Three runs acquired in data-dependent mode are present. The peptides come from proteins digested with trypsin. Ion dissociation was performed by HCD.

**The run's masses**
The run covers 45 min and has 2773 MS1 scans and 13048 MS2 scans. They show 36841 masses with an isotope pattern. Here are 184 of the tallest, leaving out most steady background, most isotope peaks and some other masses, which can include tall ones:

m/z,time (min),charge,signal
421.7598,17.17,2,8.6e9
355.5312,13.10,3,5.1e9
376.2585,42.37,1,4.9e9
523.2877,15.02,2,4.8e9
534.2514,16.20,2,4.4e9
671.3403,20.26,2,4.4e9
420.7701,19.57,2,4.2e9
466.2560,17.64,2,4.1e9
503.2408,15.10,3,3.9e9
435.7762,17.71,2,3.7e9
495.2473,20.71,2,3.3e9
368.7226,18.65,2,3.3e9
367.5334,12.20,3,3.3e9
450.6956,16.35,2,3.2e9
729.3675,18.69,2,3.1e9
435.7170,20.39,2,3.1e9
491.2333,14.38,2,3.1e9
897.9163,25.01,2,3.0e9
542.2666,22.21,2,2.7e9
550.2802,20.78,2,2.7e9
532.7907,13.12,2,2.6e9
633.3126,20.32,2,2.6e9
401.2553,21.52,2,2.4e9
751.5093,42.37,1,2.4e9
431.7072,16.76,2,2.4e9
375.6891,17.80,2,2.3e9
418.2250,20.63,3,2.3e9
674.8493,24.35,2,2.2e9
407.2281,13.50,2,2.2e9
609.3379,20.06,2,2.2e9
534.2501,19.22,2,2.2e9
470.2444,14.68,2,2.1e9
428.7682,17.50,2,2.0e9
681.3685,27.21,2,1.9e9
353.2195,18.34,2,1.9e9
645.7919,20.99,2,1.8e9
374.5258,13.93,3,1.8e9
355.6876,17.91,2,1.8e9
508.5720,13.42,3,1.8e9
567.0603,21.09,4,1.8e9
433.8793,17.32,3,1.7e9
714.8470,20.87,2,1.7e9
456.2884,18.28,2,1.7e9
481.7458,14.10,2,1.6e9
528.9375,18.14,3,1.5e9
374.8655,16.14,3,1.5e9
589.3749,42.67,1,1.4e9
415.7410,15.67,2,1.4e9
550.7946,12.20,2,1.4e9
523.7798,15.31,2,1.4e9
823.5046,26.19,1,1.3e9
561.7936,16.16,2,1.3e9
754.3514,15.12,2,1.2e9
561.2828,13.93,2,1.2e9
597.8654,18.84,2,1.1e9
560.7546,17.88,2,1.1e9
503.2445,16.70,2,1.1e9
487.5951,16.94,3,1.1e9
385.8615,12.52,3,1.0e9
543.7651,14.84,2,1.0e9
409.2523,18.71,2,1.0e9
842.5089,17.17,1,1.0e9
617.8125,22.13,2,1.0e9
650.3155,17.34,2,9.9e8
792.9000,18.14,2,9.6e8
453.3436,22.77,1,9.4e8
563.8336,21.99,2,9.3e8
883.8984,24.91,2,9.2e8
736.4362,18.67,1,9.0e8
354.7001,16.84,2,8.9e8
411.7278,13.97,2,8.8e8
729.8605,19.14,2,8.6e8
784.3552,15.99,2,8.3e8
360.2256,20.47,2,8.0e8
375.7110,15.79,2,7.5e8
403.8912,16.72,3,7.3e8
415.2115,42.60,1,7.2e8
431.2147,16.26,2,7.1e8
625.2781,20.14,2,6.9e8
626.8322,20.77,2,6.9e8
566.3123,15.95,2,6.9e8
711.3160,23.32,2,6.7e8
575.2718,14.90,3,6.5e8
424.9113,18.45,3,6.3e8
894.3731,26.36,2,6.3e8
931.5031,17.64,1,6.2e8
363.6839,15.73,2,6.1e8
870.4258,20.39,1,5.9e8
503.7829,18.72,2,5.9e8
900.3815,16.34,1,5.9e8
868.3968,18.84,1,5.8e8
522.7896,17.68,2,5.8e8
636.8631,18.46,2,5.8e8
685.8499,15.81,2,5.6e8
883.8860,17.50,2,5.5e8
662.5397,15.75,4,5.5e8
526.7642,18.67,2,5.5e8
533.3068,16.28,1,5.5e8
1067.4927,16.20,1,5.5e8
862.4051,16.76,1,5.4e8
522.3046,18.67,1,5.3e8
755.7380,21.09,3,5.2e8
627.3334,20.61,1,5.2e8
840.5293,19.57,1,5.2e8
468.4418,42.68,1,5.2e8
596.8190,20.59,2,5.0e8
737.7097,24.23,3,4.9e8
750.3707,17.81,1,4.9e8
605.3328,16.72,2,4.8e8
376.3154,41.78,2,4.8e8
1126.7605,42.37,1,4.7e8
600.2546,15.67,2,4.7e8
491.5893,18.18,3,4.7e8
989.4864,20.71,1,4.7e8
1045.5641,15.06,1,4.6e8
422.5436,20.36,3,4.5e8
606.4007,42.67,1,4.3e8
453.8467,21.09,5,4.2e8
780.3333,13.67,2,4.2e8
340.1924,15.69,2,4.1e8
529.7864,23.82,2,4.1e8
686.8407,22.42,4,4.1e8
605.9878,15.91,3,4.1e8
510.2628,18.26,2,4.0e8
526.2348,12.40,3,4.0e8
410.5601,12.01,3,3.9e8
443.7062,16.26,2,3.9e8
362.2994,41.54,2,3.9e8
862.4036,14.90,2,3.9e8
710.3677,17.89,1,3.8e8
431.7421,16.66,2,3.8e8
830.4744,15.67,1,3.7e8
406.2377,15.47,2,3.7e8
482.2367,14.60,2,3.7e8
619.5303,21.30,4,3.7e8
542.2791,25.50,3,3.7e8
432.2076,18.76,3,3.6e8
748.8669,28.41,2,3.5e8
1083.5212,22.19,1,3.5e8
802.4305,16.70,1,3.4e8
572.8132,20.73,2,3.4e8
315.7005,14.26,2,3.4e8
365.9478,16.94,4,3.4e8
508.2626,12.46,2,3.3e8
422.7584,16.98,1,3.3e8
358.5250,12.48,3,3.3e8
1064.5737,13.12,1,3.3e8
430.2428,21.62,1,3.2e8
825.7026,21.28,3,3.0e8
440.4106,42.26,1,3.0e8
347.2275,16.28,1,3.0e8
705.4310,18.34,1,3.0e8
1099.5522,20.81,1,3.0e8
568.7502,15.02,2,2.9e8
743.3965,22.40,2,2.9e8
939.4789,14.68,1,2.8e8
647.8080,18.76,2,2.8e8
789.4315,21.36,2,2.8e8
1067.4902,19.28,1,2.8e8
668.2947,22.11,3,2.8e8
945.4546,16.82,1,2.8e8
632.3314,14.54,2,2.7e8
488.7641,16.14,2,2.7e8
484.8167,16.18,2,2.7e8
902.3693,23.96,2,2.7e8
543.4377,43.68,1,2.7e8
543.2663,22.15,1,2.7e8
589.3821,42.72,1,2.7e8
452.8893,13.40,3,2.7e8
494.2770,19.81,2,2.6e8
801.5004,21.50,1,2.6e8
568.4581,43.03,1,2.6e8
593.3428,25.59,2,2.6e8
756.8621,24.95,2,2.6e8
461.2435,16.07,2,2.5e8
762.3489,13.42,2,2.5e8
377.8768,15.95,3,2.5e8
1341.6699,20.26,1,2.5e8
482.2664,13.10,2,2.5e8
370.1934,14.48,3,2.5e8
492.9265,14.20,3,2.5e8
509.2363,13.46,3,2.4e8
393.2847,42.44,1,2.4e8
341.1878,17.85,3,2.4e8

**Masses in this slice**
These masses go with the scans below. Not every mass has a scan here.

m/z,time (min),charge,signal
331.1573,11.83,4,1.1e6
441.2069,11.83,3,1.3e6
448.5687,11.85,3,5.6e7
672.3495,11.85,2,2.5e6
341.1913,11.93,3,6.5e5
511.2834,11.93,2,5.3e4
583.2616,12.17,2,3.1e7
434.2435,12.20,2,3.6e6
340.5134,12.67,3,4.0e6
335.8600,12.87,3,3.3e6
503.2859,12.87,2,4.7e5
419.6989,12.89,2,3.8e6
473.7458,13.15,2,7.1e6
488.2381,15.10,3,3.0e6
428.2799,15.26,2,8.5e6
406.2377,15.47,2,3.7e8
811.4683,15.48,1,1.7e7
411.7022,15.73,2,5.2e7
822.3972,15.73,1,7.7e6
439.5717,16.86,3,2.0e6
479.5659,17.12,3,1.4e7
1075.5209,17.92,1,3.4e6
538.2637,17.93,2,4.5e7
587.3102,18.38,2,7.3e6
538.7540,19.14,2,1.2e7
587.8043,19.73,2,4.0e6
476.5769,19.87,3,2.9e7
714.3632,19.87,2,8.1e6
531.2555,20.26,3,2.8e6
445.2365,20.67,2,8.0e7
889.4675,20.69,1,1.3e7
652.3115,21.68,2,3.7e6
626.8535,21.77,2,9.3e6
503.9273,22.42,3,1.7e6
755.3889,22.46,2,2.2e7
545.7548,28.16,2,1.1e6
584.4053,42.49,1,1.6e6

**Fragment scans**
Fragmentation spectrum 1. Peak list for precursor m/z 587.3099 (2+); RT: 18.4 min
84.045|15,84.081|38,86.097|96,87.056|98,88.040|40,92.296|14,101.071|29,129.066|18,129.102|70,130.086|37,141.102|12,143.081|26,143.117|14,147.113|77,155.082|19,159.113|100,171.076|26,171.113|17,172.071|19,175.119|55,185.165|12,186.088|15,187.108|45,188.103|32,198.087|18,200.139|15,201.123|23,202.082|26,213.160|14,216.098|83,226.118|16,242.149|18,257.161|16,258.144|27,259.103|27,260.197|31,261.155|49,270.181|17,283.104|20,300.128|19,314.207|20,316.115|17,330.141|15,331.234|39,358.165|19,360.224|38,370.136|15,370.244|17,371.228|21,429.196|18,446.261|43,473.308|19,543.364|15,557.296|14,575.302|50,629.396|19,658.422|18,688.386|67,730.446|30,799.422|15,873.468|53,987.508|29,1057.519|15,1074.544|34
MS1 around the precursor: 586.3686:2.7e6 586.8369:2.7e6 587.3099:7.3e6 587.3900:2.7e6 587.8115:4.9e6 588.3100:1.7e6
Explained peaks:
ion	m/z
y1	147.113
y2	260.197
y3	331.234
y4	446.261
y5	575.302
y6	688.386
y8	873.468
y9	987.508
y10	1074.544
b2	187.108
y1-H2O	129.102
y1-NH3	130.086
y3-NH3	314.207
y5-H2O	557.296
y7-NH3	799.422
y10-NH3	1057.519
a2	159.113
SNG internal	259.103
NGQ internal	300.128
EDA internal	316.115
LEDA internal	429.196
Imm-E-H2O	84.045
Imm-K-NH3	84.081
Imm-L/I	86.097
Imm-N	87.056
Imm-D	88.040
Imm-Q	101.071
Candidate: VSNGQLEDALK
Estimated confidence: 99%
Likely co-fragmented peptide: NTNITGVIVNK/2 at m/z 586.84, with b2 216.098, y2 261.155, b3 330.141, y3 360.224, y4 473.308, y6 629.396, y7 730.446

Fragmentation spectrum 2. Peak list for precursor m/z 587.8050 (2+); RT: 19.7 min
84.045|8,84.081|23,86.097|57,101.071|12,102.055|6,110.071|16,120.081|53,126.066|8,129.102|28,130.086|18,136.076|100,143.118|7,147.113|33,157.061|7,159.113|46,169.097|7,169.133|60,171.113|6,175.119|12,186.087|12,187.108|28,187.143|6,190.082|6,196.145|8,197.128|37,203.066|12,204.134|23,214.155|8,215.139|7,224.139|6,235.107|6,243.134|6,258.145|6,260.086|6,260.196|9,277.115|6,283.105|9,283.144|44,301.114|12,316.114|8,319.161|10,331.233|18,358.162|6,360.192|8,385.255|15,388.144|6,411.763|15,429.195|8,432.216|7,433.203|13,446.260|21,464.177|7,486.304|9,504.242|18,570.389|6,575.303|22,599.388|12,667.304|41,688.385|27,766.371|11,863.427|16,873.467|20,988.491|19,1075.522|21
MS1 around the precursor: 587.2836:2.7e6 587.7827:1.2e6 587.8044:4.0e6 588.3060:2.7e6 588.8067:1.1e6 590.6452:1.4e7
Relative to scan 1, this peptide measures about 0.99 Da heavier. Shared peaks include scan 1's b2, y1, y2, y3, y4, y5, y6 and y8. Moved by the same mass: that scan's y9 to 988.491, y10 to 1075.522.
Explained peaks:
ion	m/z
y1	147.113
y2	260.196
y3	331.233
y4	446.260
y5	575.303
y6	688.385
y8	873.467
y9	988.491
y10	1075.522
b2	187.108
y1-H2O	129.102
y1-NH3	130.086
b2-H2O	169.097
a2	159.113
SN(deam)G internal	260.086
N(deam)GQ internal	301.114
EDA internal	316.114
LED internal	358.162
SN(deam)GQ internal	388.144
LEDA internal	429.195
Imm-E-H2O	84.045
Imm-K-NH3	84.081
Imm-L/I	86.097
Imm-Q	101.071
Imm-E	102.055
Candidate: VSN(deam)GQLEDALK
Estimated confidence: 90%

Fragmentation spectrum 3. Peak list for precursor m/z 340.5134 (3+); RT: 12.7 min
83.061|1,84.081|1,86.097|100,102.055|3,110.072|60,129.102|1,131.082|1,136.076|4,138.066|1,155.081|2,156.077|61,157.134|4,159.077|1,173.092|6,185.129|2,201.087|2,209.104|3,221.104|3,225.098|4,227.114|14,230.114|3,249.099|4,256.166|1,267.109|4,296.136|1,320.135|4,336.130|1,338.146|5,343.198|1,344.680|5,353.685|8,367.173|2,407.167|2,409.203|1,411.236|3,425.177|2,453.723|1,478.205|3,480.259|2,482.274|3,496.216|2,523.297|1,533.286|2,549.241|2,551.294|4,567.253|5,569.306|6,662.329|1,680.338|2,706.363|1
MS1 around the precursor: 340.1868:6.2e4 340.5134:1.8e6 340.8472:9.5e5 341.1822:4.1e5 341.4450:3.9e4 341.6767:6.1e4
Explained peaks:
ion	m/z
y1	156.077
y2	227.114
y4	411.236
y5	482.274
y6	569.306
y7	706.363
y7 2+	353.685
y9 2+	453.723
b2	185.129
b7	680.338
y1-H2O	138.066
y2-H2O	209.104
y6-H2O	551.294
y7-H2O 2+	344.680
y8-H2O 2+	409.203
b7-H2O	662.329
a2	157.134
SA-CO internal	131.082
SA internal	159.077
AE-CO internal	173.092
AE internal	201.087
HS internal	225.098
SAA internal	230.114
EH-H2O internal	249.099
AAL internal	256.166
EH internal	267.109
HSA internal	296.136
AEH-H2O internal	320.135
AEH internal	338.146
SAAL internal	343.198
HSAA internal	367.173
AEHS internal	425.177
Imm-L/I	86.097
Imm-E	102.055
Imm-H	110.072
Candidate: IAEHSAALAH
Estimated confidence: 99%

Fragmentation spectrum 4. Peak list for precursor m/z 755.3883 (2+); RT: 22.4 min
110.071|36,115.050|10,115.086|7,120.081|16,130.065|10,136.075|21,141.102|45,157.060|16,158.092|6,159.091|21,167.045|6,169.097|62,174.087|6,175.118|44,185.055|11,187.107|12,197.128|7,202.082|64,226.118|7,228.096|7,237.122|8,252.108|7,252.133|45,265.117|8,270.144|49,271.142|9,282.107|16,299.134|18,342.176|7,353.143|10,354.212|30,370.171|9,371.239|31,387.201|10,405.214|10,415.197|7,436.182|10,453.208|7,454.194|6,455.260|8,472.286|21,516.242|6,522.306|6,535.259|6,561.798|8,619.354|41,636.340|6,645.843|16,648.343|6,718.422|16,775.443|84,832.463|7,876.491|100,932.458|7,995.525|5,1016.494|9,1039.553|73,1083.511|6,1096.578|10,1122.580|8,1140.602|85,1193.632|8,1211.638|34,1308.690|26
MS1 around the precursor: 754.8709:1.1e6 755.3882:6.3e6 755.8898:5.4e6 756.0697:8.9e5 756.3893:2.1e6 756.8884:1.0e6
Explained peaks:
ion	m/z
y1	175.118
y3	371.239
y4	472.286
y5	619.354
y6	718.422
y7	775.443
y8	876.491
y9	1039.553
y10	1140.602
y11	1211.638
y12	1308.690
b2	202.082
b3	299.134
b4	370.171
y1-NH3	158.092
y3-NH3	354.212
y4-NH3	455.260
y10-H2O 2+	561.798
y11-H2O	1193.632
y12-H2O 2+	645.843
b2-NH3	185.055
b3-NH3	282.107
b4-NH3	353.143
b5-H2O	453.208
b5-NH3	454.194
a2	174.087
a3	271.142
a4	342.176
PA-CO internal	141.102
PA internal	169.097
PV internal	197.128
TY-CO internal	237.122
PAT-H2O internal	252.133
TY internal	265.117
PAT internal	270.144
TGVF internal	405.214
Imm-F	120.081
Imm-Y	136.075
Candidate: SNPATYTGVFTPVR
Estimated confidence: 99%

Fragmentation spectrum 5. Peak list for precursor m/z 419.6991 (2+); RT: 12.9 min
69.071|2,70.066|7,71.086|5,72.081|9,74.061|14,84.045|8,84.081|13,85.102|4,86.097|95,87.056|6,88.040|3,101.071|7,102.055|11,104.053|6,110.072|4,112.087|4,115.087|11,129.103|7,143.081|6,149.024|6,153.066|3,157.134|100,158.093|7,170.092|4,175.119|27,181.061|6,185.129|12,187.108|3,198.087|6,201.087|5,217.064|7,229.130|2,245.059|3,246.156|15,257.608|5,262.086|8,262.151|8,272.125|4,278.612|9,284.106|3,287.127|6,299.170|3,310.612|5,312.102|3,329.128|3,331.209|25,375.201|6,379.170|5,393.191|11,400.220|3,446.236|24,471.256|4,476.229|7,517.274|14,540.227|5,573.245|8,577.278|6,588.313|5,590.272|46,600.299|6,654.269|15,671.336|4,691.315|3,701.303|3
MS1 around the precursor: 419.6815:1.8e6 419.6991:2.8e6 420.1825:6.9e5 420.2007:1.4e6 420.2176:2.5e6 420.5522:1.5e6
Explained peaks:
ion	m/z
y1	175.119
y2	262.151
y3	393.191
y4	540.227
y5	654.269
b2	185.129
b3	299.170
y1-NH3	158.093
y4-CH4SO	476.229
y5-CH4SO	590.272
a2	157.134
Imm-L/I	86.097
Imm-N	87.056
Imm-M	104.053
Imm-R-NH3	112.087
Candidate: AINM(ox)MSR
Estimated confidence: 98%
Likely co-fragmented peptide: M(ox)NMDGVR/2 at m/z 419.68, with b2 262.086, y3 331.209, y4 446.236, y5 577.278, y6 691.315

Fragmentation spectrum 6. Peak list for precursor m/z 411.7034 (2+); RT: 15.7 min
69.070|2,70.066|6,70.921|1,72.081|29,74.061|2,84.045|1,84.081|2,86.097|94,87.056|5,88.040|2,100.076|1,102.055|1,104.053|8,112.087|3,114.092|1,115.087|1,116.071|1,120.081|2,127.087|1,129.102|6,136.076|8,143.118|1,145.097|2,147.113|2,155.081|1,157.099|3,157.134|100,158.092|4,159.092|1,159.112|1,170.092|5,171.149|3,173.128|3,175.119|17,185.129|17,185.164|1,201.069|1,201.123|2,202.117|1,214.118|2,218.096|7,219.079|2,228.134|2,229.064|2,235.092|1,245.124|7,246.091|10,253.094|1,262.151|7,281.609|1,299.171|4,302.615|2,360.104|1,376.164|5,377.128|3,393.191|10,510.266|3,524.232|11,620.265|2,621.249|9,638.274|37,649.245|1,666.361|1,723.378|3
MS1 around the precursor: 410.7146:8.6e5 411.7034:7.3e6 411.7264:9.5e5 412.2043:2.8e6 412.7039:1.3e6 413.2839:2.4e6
Relative to scan 5, the neutral mass is about 15.99 Da lighter. The peaks in common include that scan's b2, b3, y1, y2 and y3. Moved by the same mass: scan 5's y4 to 524.232, y5 to 638.274.
Explained peaks:
ion	m/z
y1	175.119
y2	262.151
y3	393.191
y4	524.232
y5	638.274
b2	185.129
b3	299.171
y1-NH3	158.092
y2-NH3	245.124
y3-NH3	376.164
y5-H2O	620.265
y5-NH3	621.249
a2	157.134
MS-H2O internal	201.069
NM-CO internal	218.096
MS internal	219.079
IN internal	228.134
NM internal	246.091
NMM internal	377.128
Imm-L/I	86.097
Imm-N	87.056
Imm-M	104.053
Imm-R-NH3	112.087
Candidate: AINMMSR
Estimated confidence: 98%
Likely co-fragmented peptide: VGGVATYR/2 at m/z 411.73, with b2 157.099, b3 214.118, y4 510.266, y6 666.361, y7 723.378

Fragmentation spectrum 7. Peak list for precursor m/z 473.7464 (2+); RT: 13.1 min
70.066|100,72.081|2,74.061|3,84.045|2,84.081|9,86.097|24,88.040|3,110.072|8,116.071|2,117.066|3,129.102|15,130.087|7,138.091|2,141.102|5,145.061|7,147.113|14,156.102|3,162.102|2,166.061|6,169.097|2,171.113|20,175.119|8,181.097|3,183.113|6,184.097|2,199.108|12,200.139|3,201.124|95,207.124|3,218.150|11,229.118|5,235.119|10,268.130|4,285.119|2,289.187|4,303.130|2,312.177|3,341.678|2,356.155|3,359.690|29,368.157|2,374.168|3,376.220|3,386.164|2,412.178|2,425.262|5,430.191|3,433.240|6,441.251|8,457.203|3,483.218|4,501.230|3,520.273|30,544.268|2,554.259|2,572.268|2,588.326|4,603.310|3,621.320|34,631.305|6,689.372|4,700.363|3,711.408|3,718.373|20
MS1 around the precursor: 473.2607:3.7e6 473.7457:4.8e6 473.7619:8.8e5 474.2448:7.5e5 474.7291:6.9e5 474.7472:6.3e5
Explained peaks:
ion	m/z
y1	147.113
y2	218.150
y3	289.187
y4	376.220
y5	433.240
y6	520.273
y7	621.320
y8	718.373
y8 2+	359.690
b2	229.118
y1-H2O	129.102
y1-NH3	130.087
y2-H2O	200.139
y7-H2O	603.310
y8-H2O	700.363
a1	88.040
a2	201.124
SG-CO internal	117.066
SG internal	145.061
PT-CO internal	171.113
PT-H2O internal	181.097
PT internal	199.108
SGSA internal	303.130
PTSGS internal	430.191
PTSGSA internal	501.230
Imm-P	70.066
Imm-T	74.061
Imm-K-NH3	84.081
Imm-L/I	86.097
Candidate: DLPTSGSAAK
Estimated confidence: 99%

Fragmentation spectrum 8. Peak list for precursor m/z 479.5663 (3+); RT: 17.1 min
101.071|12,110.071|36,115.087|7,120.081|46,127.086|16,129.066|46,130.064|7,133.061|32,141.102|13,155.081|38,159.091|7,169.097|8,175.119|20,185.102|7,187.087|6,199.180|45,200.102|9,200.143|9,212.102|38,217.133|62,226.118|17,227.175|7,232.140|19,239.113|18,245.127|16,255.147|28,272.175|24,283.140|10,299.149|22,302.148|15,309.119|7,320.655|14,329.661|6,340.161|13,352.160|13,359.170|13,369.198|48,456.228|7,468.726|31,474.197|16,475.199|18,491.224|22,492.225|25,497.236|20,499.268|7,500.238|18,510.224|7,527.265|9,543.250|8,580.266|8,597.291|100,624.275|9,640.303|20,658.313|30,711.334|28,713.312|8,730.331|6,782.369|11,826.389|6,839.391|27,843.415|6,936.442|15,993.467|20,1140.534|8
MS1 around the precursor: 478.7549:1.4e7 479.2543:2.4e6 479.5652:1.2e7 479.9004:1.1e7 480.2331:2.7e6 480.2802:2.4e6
Explained peaks:
ion	m/z
y1	175.119
y2	232.140
y3	369.198
y3 2+	185.102
y4	500.238
y5	597.291
y5 2+	299.149
y6	711.334
y7	782.369
y8	839.391
y9	936.442
y9 2+	468.726
y10	993.467
y10 2+	497.236
y11	1140.534
b2	129.066
b3	200.102
y5-NH3	580.266
a2	101.071
GP-CO internal	127.086
AP-CO internal	141.102
GP internal	155.081
AP internal	169.097
NP internal	212.102
PF-CO internal	217.133
GAP internal	226.118
PF internal	245.127
ANP internal	283.140
PFG internal	302.148
PGAN internal	340.161
FGPG internal	359.170
Imm-H	110.071
Imm-F	120.081
Candidate: AGAPFGPGANPMHGR
Estimated confidence: 99%

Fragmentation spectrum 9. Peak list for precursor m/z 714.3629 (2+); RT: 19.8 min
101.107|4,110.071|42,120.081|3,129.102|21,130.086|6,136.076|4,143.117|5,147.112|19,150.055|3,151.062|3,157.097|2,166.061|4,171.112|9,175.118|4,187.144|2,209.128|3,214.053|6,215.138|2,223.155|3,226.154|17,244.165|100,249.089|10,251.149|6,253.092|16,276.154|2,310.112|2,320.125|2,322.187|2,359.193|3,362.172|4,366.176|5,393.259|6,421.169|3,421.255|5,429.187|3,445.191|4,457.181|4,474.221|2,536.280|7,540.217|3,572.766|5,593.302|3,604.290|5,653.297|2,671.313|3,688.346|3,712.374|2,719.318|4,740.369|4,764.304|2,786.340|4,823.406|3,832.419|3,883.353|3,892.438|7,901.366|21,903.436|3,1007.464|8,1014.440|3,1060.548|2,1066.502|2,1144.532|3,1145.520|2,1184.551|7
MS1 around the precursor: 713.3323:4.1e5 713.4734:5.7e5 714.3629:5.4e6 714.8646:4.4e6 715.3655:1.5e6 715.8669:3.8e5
Explained peaks:
ion	m/z
y1	147.112
y2	244.165
y3	359.193
y4	474.221
y6	688.346
y8	892.438
y9	1007.464
y10	1144.532
y10 2+	572.766
b2	171.112
b4	421.255
b5	536.280
b6	593.302
b7	740.369
b11	1184.551
y1-H2O	129.102
y1-NH3	130.086
y2-H2O	226.154
b8-H2O	823.406
a2	143.117
a4	393.259
a7	712.374
TL-CO internal	187.144
TL internal	215.138
IH-CO internal	223.155
IH internal	251.149
HD internal	253.092
HDG internal	310.112
DGF internal	320.125
AIH internal	322.187
IHD internal	366.176
DGFT internal	421.169
TLDD internal	445.191
HDGF internal	457.181
Imm-K	101.107
Imm-H	110.071
Imm-F	120.081
Candidate: VAIHDGFTLDDPK
Estimated confidence: 99%

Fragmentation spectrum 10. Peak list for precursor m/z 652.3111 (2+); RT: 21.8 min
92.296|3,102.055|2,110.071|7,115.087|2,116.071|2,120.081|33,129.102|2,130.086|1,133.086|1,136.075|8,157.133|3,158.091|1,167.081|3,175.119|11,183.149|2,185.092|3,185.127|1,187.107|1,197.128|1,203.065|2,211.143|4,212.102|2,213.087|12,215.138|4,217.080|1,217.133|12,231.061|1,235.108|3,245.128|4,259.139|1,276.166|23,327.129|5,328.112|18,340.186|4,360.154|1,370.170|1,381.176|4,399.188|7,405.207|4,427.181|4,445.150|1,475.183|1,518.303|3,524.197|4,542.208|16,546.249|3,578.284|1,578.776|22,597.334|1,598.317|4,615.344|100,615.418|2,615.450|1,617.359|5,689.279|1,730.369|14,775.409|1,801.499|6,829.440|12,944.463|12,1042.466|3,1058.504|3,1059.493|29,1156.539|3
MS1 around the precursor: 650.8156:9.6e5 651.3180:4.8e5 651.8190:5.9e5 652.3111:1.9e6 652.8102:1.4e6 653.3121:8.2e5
Explained peaks:
ion	m/z
y1	175.119
y2	276.166
y3	405.207
y5	615.344
y6	730.369
y7	829.440
y8	944.463
y9	1059.493
y10	1156.539
y10 2+	578.776
b2	245.128
b3	360.154
b4	475.183
b6	689.279
y1-NH3	158.091
y2-NH3	259.139
y5-H2O	597.334
y5-NH3	598.317
y9-NH3	1042.466
a2	217.133
PI-CO internal	183.149
PN(deam)-CO internal	185.092
N(deam)D-CO internal	203.065
PI internal	211.143
PN(deam) internal	213.087
N(deam)D internal	231.061
PN(deam)D internal	328.112
PIE internal	340.186
PN(deam)DV internal	427.181
PN(deam)DVD internal	542.208
Imm-E	102.055
Imm-F	120.081
Candidate: FPN(deam)DVDPIETR
Estimated confidence: 99%

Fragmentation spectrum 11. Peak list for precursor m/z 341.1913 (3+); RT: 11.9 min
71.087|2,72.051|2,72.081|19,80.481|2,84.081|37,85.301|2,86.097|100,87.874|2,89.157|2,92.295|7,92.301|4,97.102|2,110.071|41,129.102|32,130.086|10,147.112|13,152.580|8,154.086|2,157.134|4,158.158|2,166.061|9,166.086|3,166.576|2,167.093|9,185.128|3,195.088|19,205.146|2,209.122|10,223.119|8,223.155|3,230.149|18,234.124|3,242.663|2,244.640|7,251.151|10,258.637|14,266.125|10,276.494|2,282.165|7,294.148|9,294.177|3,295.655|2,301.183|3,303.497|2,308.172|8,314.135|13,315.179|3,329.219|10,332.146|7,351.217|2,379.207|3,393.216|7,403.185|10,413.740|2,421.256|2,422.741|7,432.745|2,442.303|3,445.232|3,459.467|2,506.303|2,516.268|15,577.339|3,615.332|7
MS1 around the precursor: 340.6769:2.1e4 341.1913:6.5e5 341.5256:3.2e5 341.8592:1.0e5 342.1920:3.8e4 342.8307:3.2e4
Explained peaks:
ion	m/z
y1	147.112
y2	294.148
y3	393.216
y4	506.303
y5	577.339
y8 3+	303.497
b2	251.151
b3	308.172
b4	445.232
b4 2+	223.119
b5	516.268
b5 2+	258.637
b6 2+	315.179
y1-H2O	129.102
y1-NH3	130.086
y2-CH4SO	230.149
y3-CH4SO	329.219
y4-CH4SO	442.303
a2	223.155
AL-CO internal	157.134
HG-CO internal	167.093
AL internal	185.128
HG internal	195.088
GHA internal	266.125
HGH internal	332.146
GHAL internal	379.207
HGHA internal	403.185
HALV internal	421.256
Imm-V	72.081
Imm-K-NH3	84.081
Imm-L/I	86.097
Imm-H	110.071
Candidate: LHGHALVM(ox)K
Estimated confidence: 99%

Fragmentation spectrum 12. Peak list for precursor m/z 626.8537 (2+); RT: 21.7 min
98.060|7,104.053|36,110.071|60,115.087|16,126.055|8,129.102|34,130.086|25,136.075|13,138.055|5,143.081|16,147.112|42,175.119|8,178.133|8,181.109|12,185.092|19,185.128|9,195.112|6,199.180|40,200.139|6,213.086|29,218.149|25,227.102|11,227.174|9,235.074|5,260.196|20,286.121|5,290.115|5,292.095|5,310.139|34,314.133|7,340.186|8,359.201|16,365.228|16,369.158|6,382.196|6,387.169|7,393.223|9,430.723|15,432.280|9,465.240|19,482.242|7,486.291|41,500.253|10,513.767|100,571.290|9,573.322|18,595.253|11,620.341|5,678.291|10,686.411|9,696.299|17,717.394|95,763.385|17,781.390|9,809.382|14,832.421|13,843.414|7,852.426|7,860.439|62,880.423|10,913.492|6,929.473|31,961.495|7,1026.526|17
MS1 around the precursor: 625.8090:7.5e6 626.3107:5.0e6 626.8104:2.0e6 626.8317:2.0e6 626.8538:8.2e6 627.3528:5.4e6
Explained peaks:
ion	m/z
y1	147.112
y2	218.149
y4	432.280
y6	620.341
y7	717.394
y7 2+	359.201
y8	832.421
y9	929.473
y9 2+	465.240
y10	1026.526
y10 2+	513.767
b2	227.174
y1-H2O	129.102
y1-NH3	130.086
y2-H2O	200.139
a2	199.180
PD-CO internal	185.092
LA internal	185.128
PP internal	195.112
PD internal	213.086
PGM internal	286.121
PPD internal	310.139
PGMT internal	387.169
PGMTL internal	500.253
PGMTLA internal	571.290
PPDPGM internal	595.253
Imm-M	104.053
Candidate: LIPPDPGMTLAK
Estimated confidence: 99%
Likely co-fragmented peptide: AAM(ox)SGMLSPELK/2 at m/z 625.81, with b2 143.081, y2 260.196, b3 290.115, y4 486.291, y5 573.322, b7 678.291, y9 961.495

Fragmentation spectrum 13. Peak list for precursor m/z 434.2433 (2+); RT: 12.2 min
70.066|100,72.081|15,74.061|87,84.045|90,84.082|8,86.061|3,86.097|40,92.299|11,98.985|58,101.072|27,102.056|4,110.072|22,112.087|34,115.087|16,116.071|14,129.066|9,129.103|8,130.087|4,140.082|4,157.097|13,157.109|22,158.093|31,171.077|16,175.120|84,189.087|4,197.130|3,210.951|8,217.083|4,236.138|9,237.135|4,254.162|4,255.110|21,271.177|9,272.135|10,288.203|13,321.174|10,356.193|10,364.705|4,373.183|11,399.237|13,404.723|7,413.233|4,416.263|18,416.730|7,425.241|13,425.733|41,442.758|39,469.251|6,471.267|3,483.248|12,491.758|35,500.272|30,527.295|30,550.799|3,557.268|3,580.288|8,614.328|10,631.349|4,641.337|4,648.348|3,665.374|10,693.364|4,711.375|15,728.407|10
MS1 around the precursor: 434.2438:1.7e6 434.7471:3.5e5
Explained peaks:
ion	m/z
y1	175.120
y2	288.203
y5	614.328
y6	711.375
y6 2+	356.193
b2	254.162
b5	580.288
b6	693.364
y1-H2O	157.109
y1-NH3	158.093
y2-NH3	271.177
b2-NH3	237.135
a6	665.374
p-H2O 2+	425.241
p-NH3 2+	425.733
Imm-P	70.066
Imm-L/I	86.097
Imm-R-NH3	112.087
Candidate: RPNDPLR
Estimated confidence: 80%

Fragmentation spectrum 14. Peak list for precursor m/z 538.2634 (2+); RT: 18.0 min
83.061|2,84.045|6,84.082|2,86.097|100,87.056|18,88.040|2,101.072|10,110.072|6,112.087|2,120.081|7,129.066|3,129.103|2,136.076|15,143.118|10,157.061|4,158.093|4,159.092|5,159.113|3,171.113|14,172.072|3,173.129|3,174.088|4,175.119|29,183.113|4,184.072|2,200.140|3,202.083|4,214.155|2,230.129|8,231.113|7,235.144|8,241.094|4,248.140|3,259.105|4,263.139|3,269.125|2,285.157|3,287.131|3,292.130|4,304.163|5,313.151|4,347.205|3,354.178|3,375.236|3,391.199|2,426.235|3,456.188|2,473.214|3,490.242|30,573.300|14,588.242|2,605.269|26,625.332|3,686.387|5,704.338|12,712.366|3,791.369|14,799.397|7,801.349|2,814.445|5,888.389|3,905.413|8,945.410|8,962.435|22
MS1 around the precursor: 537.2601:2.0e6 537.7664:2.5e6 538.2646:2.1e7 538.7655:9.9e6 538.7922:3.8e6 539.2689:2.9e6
Explained peaks:
ion	m/z
y1	175.119
y2	304.163
y3	490.242
y4	605.269
y5	704.338
y6	791.369
y7	905.413
y8	962.435
b2	171.113
b3	285.157
y1-NH3	158.093
y3-NH3	473.214
y4-NH3	588.242
y7-NH3	888.389
y8-NH3	945.410
b4-H2O	354.178
a2	143.118
GN internal	172.072
NS-CO internal	174.088
NS-H2O internal	184.072
NS internal	202.083
GNS-H2O internal	241.094
GNS internal	259.105
Imm-E-H2O	84.045
Imm-L/I	86.097
Imm-N	87.056
Imm-D	88.040
Imm-R-NH3	112.087
Imm-W	159.092
Candidate: LGNSVDWER
Estimated confidence: 99%
Likely co-fragmented peptide: VYQLPEATR/2 at m/z 538.79, with b2 263.139, y3 347.205, b3 391.199, y5 573.300, y6 686.387, y7 814.445

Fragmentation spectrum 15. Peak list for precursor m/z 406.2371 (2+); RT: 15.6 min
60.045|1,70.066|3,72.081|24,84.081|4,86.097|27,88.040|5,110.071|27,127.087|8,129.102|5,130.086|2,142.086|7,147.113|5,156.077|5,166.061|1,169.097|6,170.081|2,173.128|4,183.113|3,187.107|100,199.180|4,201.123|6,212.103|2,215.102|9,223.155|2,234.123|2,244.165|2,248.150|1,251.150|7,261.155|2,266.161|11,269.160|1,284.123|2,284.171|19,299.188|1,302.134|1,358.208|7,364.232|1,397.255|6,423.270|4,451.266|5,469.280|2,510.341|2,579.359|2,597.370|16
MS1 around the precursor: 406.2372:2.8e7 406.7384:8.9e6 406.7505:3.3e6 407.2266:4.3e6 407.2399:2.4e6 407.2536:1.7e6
Explained peaks:
ion	m/z
y1	147.113
y2	284.171
y3	397.255
y4	510.341
y5	597.370
y5 2+	299.188
b2	215.102
b3	302.134
y1-H2O	129.102
y1-NH3	130.086
y2-H2O	266.161
y5-H2O	579.359
b3-H2O	284.123
a1	88.040
a2	187.107
SL-CO internal	173.128
SL-H2O internal	183.113
SL internal	201.123
LH-CO internal	223.155
LH internal	251.150
LLH internal	364.232
SLLH internal	451.266
Imm-S	60.045
Imm-V	72.081
Imm-K-NH3	84.081
Imm-L/I	86.097
Imm-H	110.071
Candidate: DVSLLHK
Estimated confidence: 98%

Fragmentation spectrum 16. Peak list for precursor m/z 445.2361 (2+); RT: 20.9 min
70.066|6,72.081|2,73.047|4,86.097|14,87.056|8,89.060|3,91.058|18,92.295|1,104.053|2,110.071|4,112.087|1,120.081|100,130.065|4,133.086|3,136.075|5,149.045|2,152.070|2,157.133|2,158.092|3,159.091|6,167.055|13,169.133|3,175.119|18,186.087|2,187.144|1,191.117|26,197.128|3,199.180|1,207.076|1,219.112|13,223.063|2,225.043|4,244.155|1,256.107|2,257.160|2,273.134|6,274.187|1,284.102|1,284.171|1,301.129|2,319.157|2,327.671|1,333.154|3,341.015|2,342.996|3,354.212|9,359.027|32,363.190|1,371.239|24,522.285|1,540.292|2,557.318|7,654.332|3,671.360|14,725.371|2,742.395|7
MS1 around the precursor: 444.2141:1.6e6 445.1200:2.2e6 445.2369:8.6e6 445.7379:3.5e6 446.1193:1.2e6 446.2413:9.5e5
Explained peaks:
ion	m/z
y1	175.119
y2	274.187
y3	371.239
y4	557.318
y5	671.360
y6	742.395
b2	219.112
b3	333.154
y1-NH3	158.092
y2-NH3	257.160
y3-NH3	354.212
y4-NH3	540.292
y5-NH3	654.332
y5-NH3 2+	327.671
y6-NH3	725.371
y6-NH3 2+	363.190
a2	191.117
PV-CO internal	169.133
AN internal	186.087
PV internal	197.128
NW-CO internal	273.134
NW internal	301.129
Imm-P	70.066
Imm-V	72.081
Imm-N	87.056
Imm-R-NH3	112.087
Imm-F	120.081
Imm-W	159.091
Candidate: FANWPVR
Estimated confidence: 99%

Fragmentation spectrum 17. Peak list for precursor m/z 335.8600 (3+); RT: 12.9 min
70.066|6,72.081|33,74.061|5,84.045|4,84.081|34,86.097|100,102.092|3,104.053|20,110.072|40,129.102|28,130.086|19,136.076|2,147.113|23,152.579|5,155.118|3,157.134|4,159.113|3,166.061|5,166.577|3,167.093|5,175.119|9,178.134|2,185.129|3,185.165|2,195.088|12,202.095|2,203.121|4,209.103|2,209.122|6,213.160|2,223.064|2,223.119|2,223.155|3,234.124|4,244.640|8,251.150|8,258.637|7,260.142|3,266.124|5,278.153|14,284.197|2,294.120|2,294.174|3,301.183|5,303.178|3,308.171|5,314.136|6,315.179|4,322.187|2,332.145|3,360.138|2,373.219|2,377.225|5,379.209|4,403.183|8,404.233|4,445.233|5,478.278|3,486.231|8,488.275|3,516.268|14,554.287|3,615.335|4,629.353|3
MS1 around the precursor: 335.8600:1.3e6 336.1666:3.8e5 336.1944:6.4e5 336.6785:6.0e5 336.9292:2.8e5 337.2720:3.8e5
Compared with scan 11, the neutral mass is about 15.99 Da lighter. Shared peaks include scan 11's b2, b3, b4, b4 2+, b5, b5 2+, b6 2+ and y1. Moved by the same mass: that scan's y2 to 278.153, y3 to 377.225.
Explained peaks:
ion	m/z
y1	147.113
y1 2+	74.061
y2	278.153
y3	377.225
b2	251.150
b3	308.171
b4	445.233
b4 2+	223.119
b5	516.268
b5 2+	258.637
b6	629.353
b6 2+	315.179
y1-H2O	129.102
y1-NH3	130.086
y2-H2O	260.142
a2	223.155
a5	488.275
AL-CO internal	157.134
HG-CO internal	167.093
AL internal	185.129
LV-CO internal	185.165
HG internal	195.088
HA internal	209.103
LV internal	213.160
GHA internal	266.124
ALV internal	284.197
HAL internal	322.187
HGH internal	332.145
GHAL internal	379.209
HGHA internal	403.183
Imm-V	72.081
Imm-K-NH3	84.081
Imm-L/I	86.097
Imm-M	104.053
Imm-H	110.072
Candidate: LHGHALVMK
Estimated confidence: 99%

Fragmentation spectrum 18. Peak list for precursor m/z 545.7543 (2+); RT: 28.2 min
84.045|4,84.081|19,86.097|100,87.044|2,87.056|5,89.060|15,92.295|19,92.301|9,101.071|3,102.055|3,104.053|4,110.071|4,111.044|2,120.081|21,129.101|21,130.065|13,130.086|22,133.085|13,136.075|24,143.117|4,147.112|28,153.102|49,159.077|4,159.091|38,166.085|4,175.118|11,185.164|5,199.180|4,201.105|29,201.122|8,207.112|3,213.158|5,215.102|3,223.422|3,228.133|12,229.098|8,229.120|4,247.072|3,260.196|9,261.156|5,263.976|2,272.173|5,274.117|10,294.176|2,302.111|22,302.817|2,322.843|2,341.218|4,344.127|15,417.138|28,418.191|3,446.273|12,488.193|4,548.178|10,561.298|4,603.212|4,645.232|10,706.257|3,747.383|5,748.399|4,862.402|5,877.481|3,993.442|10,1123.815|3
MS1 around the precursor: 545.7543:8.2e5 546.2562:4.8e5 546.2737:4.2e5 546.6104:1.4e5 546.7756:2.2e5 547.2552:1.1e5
Explained peaks:
ion	m/z
y1	147.112
y2	260.196
y3	446.273
y4	561.298
y5	747.383
y6	862.402
y7	993.442
b2	229.098
b3	344.127
b5	645.232
y1-H2O	129.101
y1-NH3	130.086
a2	201.105
MD internal	247.072
DW-CO internal	274.117
DW internal	302.111
DWD internal	417.138
WDW internal	488.193
MDWD internal	548.178
DWDW internal	603.212
Imm-K-NH3	84.081
Imm-L/I	86.097
Imm-M	104.053
Imm-W	159.091
Candidate: PMDWDWIK
Estimated confidence: 99%

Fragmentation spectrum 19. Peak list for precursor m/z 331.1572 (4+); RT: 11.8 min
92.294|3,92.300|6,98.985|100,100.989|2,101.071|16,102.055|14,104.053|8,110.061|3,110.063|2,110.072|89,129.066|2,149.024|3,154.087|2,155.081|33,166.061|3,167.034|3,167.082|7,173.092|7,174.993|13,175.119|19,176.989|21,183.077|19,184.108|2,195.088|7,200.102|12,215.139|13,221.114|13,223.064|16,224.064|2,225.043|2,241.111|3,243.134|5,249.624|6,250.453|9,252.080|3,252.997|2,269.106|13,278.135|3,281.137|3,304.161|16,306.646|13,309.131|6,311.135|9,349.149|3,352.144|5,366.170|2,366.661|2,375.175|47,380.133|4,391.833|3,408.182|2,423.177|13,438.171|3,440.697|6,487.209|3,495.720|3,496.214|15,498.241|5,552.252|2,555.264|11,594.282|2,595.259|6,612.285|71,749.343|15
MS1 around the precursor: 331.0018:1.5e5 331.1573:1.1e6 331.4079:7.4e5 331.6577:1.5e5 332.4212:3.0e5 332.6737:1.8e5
Explained peaks:
ion	m/z
y1	175.119
y2	304.161
y3 2+	221.114
y4	498.241
y4 2+	249.624
y5	555.264
y5 2+	278.135
y6	612.285
y6 2+	306.646
y7	749.343
y7 2+	375.175
y7 3+	250.453
y8 2+	440.697
b2	243.134
y4-NH3 2+	241.111
y6-NH3	595.259
y7-H2O 2+	366.170
y7-NH3 2+	366.661
y9-H2O 2+	495.720
y9-NH3 2+	496.214
a2	215.139
HG internal	195.088
AQ internal	200.102
MH internal	269.106
HGGG internal	309.131
Imm-Q	101.071
Imm-E	102.055
Imm-M	104.053
Imm-H	110.072
Candidate: IEAQMHGGGHER
Estimated confidence: 99%

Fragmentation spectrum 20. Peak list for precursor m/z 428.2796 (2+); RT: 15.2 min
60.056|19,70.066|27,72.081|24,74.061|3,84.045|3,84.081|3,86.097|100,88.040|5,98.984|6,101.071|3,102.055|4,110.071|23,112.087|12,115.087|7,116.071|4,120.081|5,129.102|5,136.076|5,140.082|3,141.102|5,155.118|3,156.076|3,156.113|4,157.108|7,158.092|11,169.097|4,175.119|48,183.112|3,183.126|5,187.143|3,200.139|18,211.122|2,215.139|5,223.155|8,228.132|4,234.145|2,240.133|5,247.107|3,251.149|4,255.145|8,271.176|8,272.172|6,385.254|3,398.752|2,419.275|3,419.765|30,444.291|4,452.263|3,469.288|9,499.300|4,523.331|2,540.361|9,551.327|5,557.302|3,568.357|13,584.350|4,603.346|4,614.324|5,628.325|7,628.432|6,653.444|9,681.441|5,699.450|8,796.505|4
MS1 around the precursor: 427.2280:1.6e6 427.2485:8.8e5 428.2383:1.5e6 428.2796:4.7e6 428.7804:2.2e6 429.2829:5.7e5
Explained peaks:
ion	m/z
y1	175.119
y4	444.291
y7	699.450
b5	469.288
b6	568.357
b7	681.441
y1-H2O	157.108
y1-NH3	158.092
y2-NH3	271.176
b2-NH3	211.122
b5-NH3	452.263
b6-NH3	551.327
a6	540.361
a7	653.444
p-H2O 2+	419.275
p-NH3 2+	419.765
Imm-V	72.081
Imm-L/I	86.097
Imm-R-NH3	112.087
Candidate: RAALGVLR
Estimated confidence: 99%

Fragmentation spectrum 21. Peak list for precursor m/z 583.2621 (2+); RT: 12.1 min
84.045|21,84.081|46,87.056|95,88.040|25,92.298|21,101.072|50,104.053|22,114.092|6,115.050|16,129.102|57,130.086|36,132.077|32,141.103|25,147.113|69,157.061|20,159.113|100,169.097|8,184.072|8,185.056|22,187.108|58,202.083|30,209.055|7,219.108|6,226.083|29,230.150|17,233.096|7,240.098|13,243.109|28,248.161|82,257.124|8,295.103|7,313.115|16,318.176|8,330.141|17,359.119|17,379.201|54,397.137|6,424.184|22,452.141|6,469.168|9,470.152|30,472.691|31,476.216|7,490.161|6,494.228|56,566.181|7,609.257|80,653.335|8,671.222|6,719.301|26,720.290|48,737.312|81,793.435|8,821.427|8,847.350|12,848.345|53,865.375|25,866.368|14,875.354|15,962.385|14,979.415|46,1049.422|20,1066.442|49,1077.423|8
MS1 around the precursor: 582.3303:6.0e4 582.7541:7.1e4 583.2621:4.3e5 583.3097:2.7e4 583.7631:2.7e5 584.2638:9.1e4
Explained peaks:
ion	m/z
y1	147.113
y2	248.161
y3	379.201
y4	494.228
y5	609.257
y6	737.312
y7	865.375
y8	979.415
y9	1066.442
b2	187.108
y1-H2O	129.102
y1-NH3	130.086
y2-H2O	230.150
y4-H2O	476.216
y6-H2O	719.301
y6-NH3	720.290
y7-NH3	848.345
y7-H2O 2+	424.184
y8-NH3	962.385
y9-NH3	1049.422
b2-H2O	169.097
a2	159.113
SN-H2O internal	184.072
SN internal	202.083
MT internal	233.096
NQ internal	243.109
QQ internal	257.124
SNQ internal	330.141
QDD internal	359.119
QDDM internal	490.161
Imm-Q-NH3	84.045
Imm-K-NH3	84.081
Imm-N	87.056
Imm-D	88.040
Imm-Q	101.072
Imm-M	104.053
Candidate: VSNQQDDMTK
Estimated confidence: 99%

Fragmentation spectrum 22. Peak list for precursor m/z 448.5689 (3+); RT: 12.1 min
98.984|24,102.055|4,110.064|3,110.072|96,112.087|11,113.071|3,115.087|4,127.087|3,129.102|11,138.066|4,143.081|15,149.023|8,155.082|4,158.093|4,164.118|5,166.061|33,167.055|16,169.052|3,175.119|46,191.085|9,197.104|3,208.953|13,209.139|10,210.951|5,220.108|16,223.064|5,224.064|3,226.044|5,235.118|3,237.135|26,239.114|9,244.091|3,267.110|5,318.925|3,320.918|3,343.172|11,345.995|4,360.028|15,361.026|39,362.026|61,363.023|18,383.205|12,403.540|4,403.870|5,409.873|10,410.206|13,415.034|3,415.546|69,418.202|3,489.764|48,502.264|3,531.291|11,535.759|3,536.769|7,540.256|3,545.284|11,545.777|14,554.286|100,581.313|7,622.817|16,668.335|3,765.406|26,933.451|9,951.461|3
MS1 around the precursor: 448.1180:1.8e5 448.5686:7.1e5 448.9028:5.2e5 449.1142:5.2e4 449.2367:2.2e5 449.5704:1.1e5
Explained peaks:
ion	m/z
y1	175.119
y3	418.202
y4	531.291
y6	765.406
y6 2+	383.205
y8 2+	489.764
y9 2+	554.286
y10 2+	622.817
y10 3+	415.546
b2	237.135
y1-NH3	158.093
y9-H2O 2+	545.284
y9-NH3 2+	545.777
b2-H2O 2+	110.064
a2	209.139
PH internal	235.118
HE-CO internal	239.114
QD internal	244.091
HE internal	267.110
EGR internal	343.172
Imm-E	102.055
Imm-H	110.072
Imm-R-NH3	112.087
Candidate: VHEGRPHIQDR
Estimated confidence: 99%

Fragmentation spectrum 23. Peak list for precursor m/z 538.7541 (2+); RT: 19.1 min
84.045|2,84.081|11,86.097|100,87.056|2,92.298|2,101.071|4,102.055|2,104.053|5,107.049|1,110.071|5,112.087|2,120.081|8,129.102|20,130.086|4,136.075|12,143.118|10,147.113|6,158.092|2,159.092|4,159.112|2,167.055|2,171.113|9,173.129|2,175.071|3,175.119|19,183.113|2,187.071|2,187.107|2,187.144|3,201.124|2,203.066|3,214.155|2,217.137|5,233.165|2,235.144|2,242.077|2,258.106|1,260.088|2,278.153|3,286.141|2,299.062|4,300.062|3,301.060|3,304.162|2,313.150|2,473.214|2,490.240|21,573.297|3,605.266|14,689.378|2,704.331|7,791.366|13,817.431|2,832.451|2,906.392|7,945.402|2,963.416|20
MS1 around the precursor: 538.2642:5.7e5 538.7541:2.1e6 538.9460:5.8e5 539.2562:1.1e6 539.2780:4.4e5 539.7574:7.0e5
Compared with scan 14, the neutral mass is about 0.98 Da heavier. The peaks in common include scan 14's b2, y1, y2, y3, y4, y5 and y6. Shifted by that mass: that scan's b3 to 286.141, y7 to 906.392, y8 to 963.416.
Explained peaks:
ion	m/z
y1	175.119
y2	304.162
y3	490.240
y4	605.266
y5	704.331
y6	791.366
y7	906.392
y8	963.416
b2	171.113
b3	286.141
y1-NH3	158.092
y3-NH3	473.214
y8-H2O	945.402
a2	143.118
SV-CO internal	159.112
N(deam)S-CO internal	175.071
SV internal	187.107
N(deam)S internal	203.066
GN(deam)S-H2O internal	242.077
GN(deam)S internal	260.088
Imm-E-H2O	84.045
Imm-L/I	86.097
Imm-E	102.055
Imm-R-NH3	112.087
Imm-W	159.092
Candidate: LGN(deam)SVDWER
Estimated confidence: 99%

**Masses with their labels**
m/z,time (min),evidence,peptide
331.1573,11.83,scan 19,IEAQMHGGGHER
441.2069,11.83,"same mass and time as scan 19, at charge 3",IEAQMHGGGHER
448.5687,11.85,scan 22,VHEGRPHIQDR
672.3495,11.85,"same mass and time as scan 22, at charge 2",VHEGRPHIQDR
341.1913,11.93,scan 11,LHGHALVM(ox)K
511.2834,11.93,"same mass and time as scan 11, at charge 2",LHGHALVM(ox)K
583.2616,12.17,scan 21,VSNQQDDMTK
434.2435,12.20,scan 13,RPNDPLR (uncertain)
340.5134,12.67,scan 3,IAEHSAALAH
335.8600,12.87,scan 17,LHGHALVMK
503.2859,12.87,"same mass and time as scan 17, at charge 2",LHGHALVMK
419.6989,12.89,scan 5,AINM(ox)MSR
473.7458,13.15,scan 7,DLPTSGSAAK
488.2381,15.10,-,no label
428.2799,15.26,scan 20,RAALGVLR
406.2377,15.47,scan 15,DVSLLHK
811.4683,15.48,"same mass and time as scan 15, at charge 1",DVSLLHK
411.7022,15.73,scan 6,AINMMSR
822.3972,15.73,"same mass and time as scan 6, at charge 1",AINMMSR
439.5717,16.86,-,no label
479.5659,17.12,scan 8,AGAPFGPGANPMHGR
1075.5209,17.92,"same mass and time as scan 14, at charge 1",LGNSVDWER
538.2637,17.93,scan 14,LGNSVDWER
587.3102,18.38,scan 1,VSNGQLEDALK
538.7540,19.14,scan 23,LGN(deam)SVDWER
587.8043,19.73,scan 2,VSN(deam)GQLEDALK
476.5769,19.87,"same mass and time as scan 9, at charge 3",VAIHDGFTLDDPK
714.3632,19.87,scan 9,VAIHDGFTLDDPK
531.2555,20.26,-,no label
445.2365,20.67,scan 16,FANWPVR
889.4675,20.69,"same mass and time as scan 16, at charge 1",FANWPVR
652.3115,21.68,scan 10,FPN(deam)DVDPIETR
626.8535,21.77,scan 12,LIPPDPGMTLAK
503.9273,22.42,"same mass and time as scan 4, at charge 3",SNPATYTGVFTPVR
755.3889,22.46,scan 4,SNPATYTGVFTPVR
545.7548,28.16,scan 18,PMDWDWIK
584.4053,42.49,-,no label